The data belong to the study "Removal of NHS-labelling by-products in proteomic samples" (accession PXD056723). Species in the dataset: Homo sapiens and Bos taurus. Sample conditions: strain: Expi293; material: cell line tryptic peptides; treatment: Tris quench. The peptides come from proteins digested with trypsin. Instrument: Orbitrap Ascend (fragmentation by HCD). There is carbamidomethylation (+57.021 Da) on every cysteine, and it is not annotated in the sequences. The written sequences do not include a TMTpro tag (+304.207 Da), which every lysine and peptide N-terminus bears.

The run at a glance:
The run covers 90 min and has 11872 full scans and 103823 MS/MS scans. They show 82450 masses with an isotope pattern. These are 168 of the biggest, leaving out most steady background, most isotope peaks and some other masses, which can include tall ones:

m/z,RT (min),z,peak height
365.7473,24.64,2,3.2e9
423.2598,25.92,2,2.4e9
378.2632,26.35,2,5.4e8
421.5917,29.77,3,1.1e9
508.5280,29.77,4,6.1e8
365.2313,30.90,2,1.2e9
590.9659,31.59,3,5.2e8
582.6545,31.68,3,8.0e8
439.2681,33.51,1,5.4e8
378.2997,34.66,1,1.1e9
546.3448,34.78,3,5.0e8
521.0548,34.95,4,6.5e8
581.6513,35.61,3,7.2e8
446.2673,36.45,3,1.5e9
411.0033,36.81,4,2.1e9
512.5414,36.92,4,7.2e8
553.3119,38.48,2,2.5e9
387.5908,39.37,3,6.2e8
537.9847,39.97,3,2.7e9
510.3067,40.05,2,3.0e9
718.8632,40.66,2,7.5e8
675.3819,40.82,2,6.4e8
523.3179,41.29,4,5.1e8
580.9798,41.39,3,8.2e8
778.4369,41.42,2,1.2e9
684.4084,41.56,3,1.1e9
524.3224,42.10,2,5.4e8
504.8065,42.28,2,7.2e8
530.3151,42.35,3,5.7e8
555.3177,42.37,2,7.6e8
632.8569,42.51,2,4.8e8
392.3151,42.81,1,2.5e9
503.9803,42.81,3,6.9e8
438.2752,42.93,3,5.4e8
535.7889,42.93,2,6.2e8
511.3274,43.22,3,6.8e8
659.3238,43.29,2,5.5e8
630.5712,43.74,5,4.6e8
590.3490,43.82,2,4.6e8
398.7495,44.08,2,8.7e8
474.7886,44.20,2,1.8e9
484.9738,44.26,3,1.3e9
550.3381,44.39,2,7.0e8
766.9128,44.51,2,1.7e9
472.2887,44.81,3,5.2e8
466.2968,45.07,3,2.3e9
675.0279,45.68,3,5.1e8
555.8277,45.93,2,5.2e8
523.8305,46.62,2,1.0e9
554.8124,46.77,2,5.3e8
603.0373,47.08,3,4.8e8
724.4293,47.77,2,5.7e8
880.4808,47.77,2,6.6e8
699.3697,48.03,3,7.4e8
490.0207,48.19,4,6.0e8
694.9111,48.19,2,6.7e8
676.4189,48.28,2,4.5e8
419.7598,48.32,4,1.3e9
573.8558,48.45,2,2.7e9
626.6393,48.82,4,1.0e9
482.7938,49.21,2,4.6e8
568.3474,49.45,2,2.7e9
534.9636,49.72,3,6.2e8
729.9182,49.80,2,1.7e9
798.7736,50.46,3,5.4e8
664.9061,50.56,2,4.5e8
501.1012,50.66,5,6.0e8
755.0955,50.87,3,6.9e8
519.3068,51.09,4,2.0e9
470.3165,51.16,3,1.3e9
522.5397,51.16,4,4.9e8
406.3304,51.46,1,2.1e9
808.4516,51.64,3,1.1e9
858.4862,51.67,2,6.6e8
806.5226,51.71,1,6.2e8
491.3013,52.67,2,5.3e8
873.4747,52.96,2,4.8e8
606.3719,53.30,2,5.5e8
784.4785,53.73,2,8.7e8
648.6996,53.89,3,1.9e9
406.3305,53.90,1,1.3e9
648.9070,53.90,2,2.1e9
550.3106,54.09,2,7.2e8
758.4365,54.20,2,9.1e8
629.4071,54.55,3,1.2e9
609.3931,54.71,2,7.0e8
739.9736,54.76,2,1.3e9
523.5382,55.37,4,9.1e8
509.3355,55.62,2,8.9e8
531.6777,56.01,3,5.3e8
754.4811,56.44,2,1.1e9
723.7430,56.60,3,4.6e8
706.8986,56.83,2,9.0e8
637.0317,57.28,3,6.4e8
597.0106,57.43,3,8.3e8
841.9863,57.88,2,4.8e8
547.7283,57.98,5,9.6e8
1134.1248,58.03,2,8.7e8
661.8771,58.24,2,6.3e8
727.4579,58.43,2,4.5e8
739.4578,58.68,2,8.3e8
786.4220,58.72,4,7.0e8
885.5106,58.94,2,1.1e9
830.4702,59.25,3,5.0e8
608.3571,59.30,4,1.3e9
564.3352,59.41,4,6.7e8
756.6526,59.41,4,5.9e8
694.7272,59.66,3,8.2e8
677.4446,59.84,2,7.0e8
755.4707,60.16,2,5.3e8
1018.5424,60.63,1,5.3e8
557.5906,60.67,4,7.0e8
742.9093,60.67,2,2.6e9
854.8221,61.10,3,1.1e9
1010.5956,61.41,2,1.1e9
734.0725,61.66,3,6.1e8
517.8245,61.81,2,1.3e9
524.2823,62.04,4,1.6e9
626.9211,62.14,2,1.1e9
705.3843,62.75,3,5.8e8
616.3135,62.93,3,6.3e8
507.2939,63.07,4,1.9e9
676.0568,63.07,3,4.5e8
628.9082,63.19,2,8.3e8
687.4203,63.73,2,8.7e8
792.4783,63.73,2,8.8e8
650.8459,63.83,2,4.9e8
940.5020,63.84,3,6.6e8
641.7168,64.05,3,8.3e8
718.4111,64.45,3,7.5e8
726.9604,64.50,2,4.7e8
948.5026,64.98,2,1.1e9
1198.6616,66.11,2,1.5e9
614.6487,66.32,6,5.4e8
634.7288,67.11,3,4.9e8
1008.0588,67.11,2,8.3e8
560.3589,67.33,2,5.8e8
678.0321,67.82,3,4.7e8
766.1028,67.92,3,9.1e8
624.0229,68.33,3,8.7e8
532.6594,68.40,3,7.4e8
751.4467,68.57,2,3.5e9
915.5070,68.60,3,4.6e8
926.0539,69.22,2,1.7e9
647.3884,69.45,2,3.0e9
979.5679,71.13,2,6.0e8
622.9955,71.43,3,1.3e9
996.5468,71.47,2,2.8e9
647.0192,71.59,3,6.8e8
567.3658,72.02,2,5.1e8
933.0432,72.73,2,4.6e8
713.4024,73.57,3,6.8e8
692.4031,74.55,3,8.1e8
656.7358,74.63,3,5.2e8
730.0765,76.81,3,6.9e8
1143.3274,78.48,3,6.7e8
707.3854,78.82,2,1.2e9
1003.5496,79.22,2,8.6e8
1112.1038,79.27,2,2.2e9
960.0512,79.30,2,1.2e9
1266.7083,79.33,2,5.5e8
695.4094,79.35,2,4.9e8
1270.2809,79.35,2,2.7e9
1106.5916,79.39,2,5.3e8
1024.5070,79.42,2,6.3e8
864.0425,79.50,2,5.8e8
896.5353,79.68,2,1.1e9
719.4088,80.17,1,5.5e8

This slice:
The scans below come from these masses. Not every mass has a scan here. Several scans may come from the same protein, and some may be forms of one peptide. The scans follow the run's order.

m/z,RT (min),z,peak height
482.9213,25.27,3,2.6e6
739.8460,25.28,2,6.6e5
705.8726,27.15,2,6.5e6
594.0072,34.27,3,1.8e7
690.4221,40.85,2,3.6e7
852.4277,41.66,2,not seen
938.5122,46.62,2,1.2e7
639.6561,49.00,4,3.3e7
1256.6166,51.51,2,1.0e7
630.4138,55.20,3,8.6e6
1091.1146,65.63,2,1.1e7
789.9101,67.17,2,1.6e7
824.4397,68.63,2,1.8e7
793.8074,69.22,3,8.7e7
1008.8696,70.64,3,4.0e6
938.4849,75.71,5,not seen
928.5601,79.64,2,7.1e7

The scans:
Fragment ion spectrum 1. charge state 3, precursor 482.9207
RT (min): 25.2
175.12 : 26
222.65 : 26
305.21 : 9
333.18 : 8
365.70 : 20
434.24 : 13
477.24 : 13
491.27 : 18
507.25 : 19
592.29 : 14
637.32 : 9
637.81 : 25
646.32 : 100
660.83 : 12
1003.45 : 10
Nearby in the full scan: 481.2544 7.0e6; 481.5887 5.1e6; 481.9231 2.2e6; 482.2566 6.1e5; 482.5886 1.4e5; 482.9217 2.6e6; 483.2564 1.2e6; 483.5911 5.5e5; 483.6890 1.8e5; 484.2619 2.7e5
Putative peptide: EGPEGNDIRR
Conf.: 90%
Alternatives: none in contention
Peak identities:
y3²⁺: 222.65
y1: 175.12
y6²⁺: 365.70
y9²⁺: 507.25
b2: 491.27
p-NH3³⁺: 477.24
b1: 434.24
b7: 1003.45
tag ion: 305.21

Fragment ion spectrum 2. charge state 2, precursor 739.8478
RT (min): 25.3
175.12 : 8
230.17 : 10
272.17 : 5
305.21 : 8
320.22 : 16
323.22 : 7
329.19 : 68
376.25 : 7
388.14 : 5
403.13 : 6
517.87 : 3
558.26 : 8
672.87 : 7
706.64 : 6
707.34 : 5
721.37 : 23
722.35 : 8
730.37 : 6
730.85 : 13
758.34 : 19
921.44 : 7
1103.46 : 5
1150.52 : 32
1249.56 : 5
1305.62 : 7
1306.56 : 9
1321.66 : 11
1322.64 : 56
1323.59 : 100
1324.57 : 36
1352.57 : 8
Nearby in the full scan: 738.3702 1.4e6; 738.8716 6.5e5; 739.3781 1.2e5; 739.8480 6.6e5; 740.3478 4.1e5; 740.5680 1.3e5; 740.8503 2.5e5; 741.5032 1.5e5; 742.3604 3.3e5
Putative peptide: ATEDAEGGDGPR
Conf.: 99%
Alternatives: none in contention
Peak identities:
y3: 329.19
b9: 1150.52
b4: 721.37
y8: 758.34
p-H2O²⁺: 730.85
tag ion: 305.21
y1: 175.12
y6: 558.26
b6: 921.44
b1: 376.25
y2: 272.17
y11: 1103.46

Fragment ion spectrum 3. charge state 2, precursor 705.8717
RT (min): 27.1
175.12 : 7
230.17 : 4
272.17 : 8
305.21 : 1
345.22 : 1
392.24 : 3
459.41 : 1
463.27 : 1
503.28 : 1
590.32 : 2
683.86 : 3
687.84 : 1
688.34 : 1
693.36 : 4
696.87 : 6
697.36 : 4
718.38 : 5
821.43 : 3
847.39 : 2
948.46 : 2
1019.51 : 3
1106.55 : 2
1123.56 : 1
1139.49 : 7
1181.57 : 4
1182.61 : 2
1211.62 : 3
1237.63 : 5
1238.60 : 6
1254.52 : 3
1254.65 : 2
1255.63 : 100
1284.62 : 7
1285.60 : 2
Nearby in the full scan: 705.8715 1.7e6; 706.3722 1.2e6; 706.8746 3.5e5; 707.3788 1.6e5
Putative peptide: SATEQSGTGIR
Conf.: 99%
Alternatives: none in contention
Peak identities:
y1: 175.12
p-H2O²⁺: 696.87
y7: 718.38
p-NH3²⁺: 697.36
b4: 693.36
y10: 1019.51
b1: 392.24
b5: 821.43
b9-NH3: 1106.55
y9: 948.46
y6: 590.32
b9: 1123.56
b2: 463.27
tag ion: 305.21
y3: 345.22
y5: 503.28

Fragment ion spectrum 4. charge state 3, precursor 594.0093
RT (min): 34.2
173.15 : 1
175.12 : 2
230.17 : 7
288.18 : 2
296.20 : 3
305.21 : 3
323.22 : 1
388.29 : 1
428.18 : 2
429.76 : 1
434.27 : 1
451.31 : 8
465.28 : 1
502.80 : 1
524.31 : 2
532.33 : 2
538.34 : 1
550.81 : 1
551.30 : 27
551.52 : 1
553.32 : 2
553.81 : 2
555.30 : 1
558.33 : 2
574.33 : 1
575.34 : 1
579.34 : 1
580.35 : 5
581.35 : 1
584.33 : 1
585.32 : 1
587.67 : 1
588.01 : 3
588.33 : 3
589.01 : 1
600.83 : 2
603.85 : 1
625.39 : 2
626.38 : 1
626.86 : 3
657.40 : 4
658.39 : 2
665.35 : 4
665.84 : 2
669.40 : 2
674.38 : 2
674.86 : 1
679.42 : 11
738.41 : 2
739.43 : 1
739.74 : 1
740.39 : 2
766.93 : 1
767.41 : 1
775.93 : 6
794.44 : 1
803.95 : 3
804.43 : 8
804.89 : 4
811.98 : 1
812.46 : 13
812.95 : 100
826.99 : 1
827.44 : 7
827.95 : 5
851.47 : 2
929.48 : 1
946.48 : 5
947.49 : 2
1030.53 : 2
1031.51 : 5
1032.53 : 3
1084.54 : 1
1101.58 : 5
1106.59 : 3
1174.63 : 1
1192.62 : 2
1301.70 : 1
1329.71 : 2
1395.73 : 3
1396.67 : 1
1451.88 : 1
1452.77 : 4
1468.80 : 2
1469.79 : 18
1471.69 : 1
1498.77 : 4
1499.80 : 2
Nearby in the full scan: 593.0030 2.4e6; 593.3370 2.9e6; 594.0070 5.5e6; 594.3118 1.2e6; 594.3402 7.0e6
Putative peptide: NRVPSAGDVEK
Conf.: 99%
Alternatives: none in contention
Peak identities:
b8²⁺: 551.30
y3: 679.42
y1: 451.31
y2: 580.35
b8: 1101.58
b3-NH3: 657.40
b10²⁺: 665.35
tag ion: 305.21
p-H2O³⁺: 588.01
p-NH3³⁺: 588.33
y8: 1106.59
b2²⁺: 288.18
b10: 1329.71
y5: 851.47
b9²⁺: 600.83
internal-PSAGD: 428.18
y8²⁺: 553.81
b2-NH3: 558.33
a10: 1301.70
b6²⁺: 465.28
b8-NH3: 1084.54
b5²⁺: 429.76
y4: 794.44

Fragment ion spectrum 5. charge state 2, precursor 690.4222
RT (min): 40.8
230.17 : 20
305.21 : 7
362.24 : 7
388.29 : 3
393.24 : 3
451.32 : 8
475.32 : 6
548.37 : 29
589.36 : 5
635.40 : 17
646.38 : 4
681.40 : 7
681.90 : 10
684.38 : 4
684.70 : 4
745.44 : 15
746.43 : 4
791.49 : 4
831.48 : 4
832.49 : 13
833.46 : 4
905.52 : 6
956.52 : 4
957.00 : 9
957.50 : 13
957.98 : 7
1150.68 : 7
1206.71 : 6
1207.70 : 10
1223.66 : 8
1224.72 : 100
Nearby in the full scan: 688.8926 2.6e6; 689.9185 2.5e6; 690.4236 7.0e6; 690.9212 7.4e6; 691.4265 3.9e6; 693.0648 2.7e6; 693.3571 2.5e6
Putative peptide: GINGVSPK
Conf.: 99%
Alternatives: none in contention
Peak identities:
y2: 548.37
y3: 635.40
b5: 745.44
b6: 832.49
p-NH3²⁺: 681.90
y1: 451.32
b1: 362.24
tag ion: 305.21
y6: 905.52
b2: 475.32
b3: 589.36
b4: 646.38
y5: 791.49

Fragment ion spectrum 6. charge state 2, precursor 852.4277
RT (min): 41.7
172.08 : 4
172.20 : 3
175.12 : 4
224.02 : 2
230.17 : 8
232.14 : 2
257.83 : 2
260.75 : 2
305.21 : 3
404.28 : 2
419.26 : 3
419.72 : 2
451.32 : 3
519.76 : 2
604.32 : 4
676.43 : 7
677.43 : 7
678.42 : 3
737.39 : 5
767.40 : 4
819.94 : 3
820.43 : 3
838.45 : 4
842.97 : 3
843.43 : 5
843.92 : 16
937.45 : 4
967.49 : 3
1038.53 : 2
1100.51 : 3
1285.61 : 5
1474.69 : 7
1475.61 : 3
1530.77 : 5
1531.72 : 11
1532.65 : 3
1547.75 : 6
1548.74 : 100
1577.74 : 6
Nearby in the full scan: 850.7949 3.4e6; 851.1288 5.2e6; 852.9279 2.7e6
Putative peptide: NGQYAEASALYGR
Conf.: 99%
Alternatives: none in contention
Peak identities:
p-NH3²⁺: 843.92
p-H2O²⁺: 843.43
y7: 737.39
y12: 1285.61
b4: 767.40
b5: 838.45
b1: 419.26
tag ion: 305.21
b5-H2O: 820.43
b6: 967.49
b7: 1038.53
y2: 232.14

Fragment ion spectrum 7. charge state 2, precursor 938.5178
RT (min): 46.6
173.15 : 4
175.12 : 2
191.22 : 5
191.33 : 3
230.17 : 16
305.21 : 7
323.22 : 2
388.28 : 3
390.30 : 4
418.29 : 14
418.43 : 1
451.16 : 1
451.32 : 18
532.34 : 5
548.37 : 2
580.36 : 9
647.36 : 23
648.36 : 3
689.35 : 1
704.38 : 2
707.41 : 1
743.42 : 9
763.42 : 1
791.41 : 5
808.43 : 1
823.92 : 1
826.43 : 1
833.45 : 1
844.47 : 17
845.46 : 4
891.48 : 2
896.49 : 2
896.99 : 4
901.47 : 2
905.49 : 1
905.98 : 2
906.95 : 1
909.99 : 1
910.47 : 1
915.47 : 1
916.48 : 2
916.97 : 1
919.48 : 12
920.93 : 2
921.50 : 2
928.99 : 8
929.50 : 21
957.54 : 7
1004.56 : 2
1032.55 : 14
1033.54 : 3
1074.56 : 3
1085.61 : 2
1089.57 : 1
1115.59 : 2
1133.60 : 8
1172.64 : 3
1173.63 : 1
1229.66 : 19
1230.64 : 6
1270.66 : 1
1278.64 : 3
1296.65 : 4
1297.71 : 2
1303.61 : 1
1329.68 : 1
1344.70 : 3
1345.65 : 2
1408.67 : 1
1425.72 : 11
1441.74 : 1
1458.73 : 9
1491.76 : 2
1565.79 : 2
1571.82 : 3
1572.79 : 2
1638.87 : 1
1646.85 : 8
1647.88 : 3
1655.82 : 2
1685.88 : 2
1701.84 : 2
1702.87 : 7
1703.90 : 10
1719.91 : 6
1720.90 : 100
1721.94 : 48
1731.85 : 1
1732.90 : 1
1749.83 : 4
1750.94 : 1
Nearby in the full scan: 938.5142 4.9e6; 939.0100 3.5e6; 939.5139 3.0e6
Putative peptide: LNDGSQITYEK
Conf.: 90%
Alternatives: none in contention
Peak identities:
b3: 647.36
p-H2O²⁺: 929.50
y8: 1229.66
y1: 451.32
y4: 844.47
b1: 418.29
b7: 1032.55
b6: 919.48
b10: 1425.72
y3: 743.42
y2: 580.36
y10: 1458.73
b8: 1133.60
tag ion: 305.21
y5: 957.54
b5: 791.41
b2: 532.34
a1: 390.30
b9: 1296.65
y7: 1172.64
y9: 1344.70
b9-H2O: 1278.64
y6: 1085.61
b8-H2O: 1115.59
b6-H2O: 901.47
a6: 891.48
a7: 1004.56
b4: 704.38
a5: 763.42
b10-NH3: 1408.67

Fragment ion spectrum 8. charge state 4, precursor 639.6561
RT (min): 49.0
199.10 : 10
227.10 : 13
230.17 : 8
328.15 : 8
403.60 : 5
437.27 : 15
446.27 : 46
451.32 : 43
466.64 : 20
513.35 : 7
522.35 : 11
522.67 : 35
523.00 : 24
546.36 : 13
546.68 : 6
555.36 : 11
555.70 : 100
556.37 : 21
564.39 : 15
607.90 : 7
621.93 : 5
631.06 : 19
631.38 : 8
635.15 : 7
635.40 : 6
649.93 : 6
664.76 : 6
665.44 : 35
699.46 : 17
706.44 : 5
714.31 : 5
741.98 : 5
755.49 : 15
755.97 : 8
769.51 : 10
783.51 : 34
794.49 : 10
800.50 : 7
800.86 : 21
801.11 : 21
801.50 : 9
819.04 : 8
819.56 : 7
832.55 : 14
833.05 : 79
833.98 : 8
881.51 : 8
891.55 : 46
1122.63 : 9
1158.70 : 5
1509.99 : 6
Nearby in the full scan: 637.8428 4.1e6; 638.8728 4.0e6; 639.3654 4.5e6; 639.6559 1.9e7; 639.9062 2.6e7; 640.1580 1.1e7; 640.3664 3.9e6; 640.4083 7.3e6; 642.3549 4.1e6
Putative peptide: KKEVPAVPETLK
Conf.: 99%
Alternatives: none in contention
Peak identities:
b7³⁺: 555.70
b7²⁺: 833.05
y5²⁺: 446.27
y5: 891.55
y1: 451.32
b6³⁺: 522.67
y3: 665.44
b6²⁺: 783.51
b4³⁺: 466.64
b9³⁺: 631.06
b4²⁺: 699.46
y2: 564.39
y5-H2O²⁺: 437.27
internal-PE: 227.10
internal-PE-CO: 199.10
y4: 794.49
internal-PET: 328.15
p-H2O⁴⁺: 635.15
b3²⁺: 649.93
p-NH3⁴⁺: 635.40
y8: 1158.70

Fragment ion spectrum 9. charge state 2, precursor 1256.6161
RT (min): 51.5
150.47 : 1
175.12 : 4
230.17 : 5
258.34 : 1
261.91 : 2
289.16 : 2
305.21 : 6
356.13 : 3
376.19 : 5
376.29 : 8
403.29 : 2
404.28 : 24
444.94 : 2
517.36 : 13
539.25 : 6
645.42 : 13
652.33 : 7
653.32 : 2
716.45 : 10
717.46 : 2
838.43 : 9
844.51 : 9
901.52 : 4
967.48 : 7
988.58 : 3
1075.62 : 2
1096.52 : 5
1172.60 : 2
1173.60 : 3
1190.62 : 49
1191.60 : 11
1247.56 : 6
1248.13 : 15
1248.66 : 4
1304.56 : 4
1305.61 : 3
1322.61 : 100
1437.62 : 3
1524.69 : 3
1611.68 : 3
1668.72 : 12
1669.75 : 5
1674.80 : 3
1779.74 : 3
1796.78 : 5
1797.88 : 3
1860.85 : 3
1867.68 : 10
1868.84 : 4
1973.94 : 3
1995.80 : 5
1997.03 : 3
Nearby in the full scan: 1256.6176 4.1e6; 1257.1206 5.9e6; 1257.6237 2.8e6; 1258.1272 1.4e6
Putative peptide: VLQAQGSSDPEEESVLYSNR
Conf.: 99%
Alternatives: none in contention
Peak identities:
y11: 1322.61
b9: 1190.62
b1: 404.28
b3: 645.42
b2: 517.36
y15: 1668.72
b4: 716.45
b5: 844.51
y7: 838.43
a1: 376.29
y5: 652.33
y8: 967.48
tag ion: 305.21
y4: 539.25
y3: 376.19
y9: 1096.52
y16: 1796.78
y1: 175.12
b6: 901.52
y12: 1437.62
b7: 988.58
y13: 1524.69
y16-NH3: 1779.74
y14: 1611.68
b13: 1674.80
b9-NH3: 1173.60
b9-H2O: 1172.60
y2: 289.16

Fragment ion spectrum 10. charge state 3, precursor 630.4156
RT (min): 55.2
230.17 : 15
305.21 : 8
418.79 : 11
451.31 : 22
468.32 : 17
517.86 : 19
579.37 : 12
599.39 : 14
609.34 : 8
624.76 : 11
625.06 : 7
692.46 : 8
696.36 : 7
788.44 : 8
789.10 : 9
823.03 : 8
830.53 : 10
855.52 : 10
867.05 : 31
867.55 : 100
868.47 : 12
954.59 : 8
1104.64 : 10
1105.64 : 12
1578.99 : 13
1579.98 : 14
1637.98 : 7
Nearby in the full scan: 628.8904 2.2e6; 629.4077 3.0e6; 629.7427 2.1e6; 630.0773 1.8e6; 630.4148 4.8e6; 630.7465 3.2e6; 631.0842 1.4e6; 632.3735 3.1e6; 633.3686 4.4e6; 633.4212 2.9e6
Putative peptide: KVVVYLQK
Conf.: 99%
Alternatives: none in contention
Peak identities:
y1: 451.31
b4²⁺: 517.86
b3²⁺: 468.32
b5²⁺: 599.39
y2: 579.37
b2²⁺: 418.79
y4: 855.52
tag ion: 305.21
y3: 692.46
y5: 954.59

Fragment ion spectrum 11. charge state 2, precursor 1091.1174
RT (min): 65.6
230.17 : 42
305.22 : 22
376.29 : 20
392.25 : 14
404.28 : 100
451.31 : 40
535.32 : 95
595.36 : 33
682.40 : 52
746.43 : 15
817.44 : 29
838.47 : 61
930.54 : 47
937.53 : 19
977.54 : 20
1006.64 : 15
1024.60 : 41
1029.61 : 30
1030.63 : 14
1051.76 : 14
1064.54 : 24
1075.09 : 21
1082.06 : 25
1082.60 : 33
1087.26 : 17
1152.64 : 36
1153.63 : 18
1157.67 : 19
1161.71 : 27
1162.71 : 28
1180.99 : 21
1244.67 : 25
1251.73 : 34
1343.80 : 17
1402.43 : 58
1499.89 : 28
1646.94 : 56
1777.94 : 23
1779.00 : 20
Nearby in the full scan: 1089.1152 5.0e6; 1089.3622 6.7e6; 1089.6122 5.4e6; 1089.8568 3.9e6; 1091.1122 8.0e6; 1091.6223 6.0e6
Putative peptide: VMPNAIVQSVGVSSGK
Conf.: 99%
Alternatives: none in contention
Peak identities:
b1: 404.28
b2: 535.32
y14: 1646.94
y4: 682.40
b6: 930.54
y8: 1024.60
y1: 451.31
y9: 1152.64
y10: 1251.73
p-NH3²⁺: 1082.60
y3: 595.36
b7: 1029.61
b5: 817.44
tag ion: 305.22
a1: 376.29
b8: 1157.67
b4: 746.43

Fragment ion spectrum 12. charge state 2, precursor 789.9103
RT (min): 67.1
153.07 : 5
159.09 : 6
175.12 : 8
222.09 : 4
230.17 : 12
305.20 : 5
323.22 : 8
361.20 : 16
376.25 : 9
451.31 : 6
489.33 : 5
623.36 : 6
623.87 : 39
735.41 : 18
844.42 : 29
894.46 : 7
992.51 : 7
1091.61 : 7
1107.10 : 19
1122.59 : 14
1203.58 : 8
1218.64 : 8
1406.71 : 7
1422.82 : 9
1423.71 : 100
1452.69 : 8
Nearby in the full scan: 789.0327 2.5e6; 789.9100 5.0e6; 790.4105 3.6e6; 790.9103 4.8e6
Putative peptide: ALMDSLGPEWR
Conf.: 99%
Alternatives: none in contention
Peak identities:
y7: 844.42
b4: 735.41
y2: 361.20
b1: 376.25
y10: 1203.58
b9: 1218.64
y1: 175.12
imm. W: 159.09
b2: 489.33

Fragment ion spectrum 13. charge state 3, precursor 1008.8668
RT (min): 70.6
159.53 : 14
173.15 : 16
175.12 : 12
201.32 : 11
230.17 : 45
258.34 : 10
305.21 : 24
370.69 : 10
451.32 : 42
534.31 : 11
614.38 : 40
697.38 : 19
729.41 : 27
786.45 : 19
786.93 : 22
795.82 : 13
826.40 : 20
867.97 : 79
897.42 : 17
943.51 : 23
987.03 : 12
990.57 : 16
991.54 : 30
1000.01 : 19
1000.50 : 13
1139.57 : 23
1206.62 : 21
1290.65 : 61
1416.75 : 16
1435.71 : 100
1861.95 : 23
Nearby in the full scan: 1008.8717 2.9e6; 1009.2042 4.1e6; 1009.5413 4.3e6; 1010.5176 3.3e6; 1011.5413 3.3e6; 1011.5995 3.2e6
Putative peptide: ASAYEALEKYPMAYVDYK
Conf.: 99%
Alternatives: none in contention
Peak identities:
y9-H2O: 1435.71
b10²⁺: 867.97
y8: 1290.65
y1: 451.32
y2: 614.38
y5: 991.54
y3: 729.41
tag ion: 305.21
b8: 1139.57
y10²⁺: 943.51
b5: 826.40
b9²⁺: 786.45
b4: 697.38
b3: 534.31

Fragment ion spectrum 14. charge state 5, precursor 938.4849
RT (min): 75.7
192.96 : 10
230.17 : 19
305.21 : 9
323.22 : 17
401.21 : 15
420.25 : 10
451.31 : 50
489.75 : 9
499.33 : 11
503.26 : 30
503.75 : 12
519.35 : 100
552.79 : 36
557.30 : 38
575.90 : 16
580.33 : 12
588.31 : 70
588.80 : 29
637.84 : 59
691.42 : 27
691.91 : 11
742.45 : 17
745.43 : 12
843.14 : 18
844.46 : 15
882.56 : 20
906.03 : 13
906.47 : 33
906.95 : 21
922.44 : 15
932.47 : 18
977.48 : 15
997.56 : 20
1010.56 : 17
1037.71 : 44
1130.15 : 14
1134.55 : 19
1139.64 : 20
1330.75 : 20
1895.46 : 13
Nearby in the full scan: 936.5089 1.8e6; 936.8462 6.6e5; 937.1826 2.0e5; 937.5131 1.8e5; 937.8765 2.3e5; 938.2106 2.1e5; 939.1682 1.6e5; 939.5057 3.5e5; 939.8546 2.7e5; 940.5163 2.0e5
Putative peptide: DHPFGFVAVPTKNPDGTMNLMNWECAIPGKK
Conf.: 90%
Alternatives: none in contention
Peak identities:
y4²⁺: 519.35
b8²⁺: 588.31
b9²⁺: 637.84
y1: 451.31
y4: 1037.71
b2: 557.30
b7²⁺: 552.79
b6²⁺: 503.26
y7²⁺: 691.42
y5²⁺: 575.90
b4²⁺: 401.21
b1: 420.25

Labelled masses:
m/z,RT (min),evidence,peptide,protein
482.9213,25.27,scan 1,EGPEGNDIRR,AMPD2
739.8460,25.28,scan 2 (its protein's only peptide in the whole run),ATEDAEGGDGPR,PNISR (rests on one peptide)
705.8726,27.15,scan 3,SATEQSGTGIR,AIFM1
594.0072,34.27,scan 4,NRVPSAGDVEK,TOMM34
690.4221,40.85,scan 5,GINGVSPK,RPL7
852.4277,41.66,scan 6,NGQYAEASALYGR,TOMM34
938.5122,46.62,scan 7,LNDGSQITYEK,AIFM1
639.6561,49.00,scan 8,KKEVPAVPETLK,RPL7
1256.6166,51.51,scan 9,VLQAQGSSDPEEESVLYSNR,TOMM34
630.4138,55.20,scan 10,KVVVYLQK,CTSC
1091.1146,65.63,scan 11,VMPNAIVQSVGVSSGK,AIFM1
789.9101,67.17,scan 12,ALMDSLGPEWR,TOMM34
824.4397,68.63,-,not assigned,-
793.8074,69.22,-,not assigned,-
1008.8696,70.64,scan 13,ASAYEALEKYPMAYVDYK,TOMM34
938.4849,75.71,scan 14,DHPFGFVAVPTKNPDGTMNLMNWECAIPGKK,UBE2I
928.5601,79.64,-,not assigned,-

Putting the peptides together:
- Scans 3, 7 and 11: 3 peptides of Apoptosis-inducing factor 1, mitochondrial (AIFM1, O95831). These scans cover residues 245-255, 363-378 and 519-529 of its 613 residues.
- Scans 4, 6, 9, 12 and 13: 5 peptides of Mitochondrial import receptor subunit TOM34 (TOMM34, Q15785). These scans cover residues 22-34, 38-57, 92-109, 131-141 and 182-192 of its 309 residues.
- Scans 5 and 8: 2 peptides of Large ribosomal subunit protein uL30 (RPL7, P18124). These scans cover residues 8-19 and 97-104 of its 248 residues.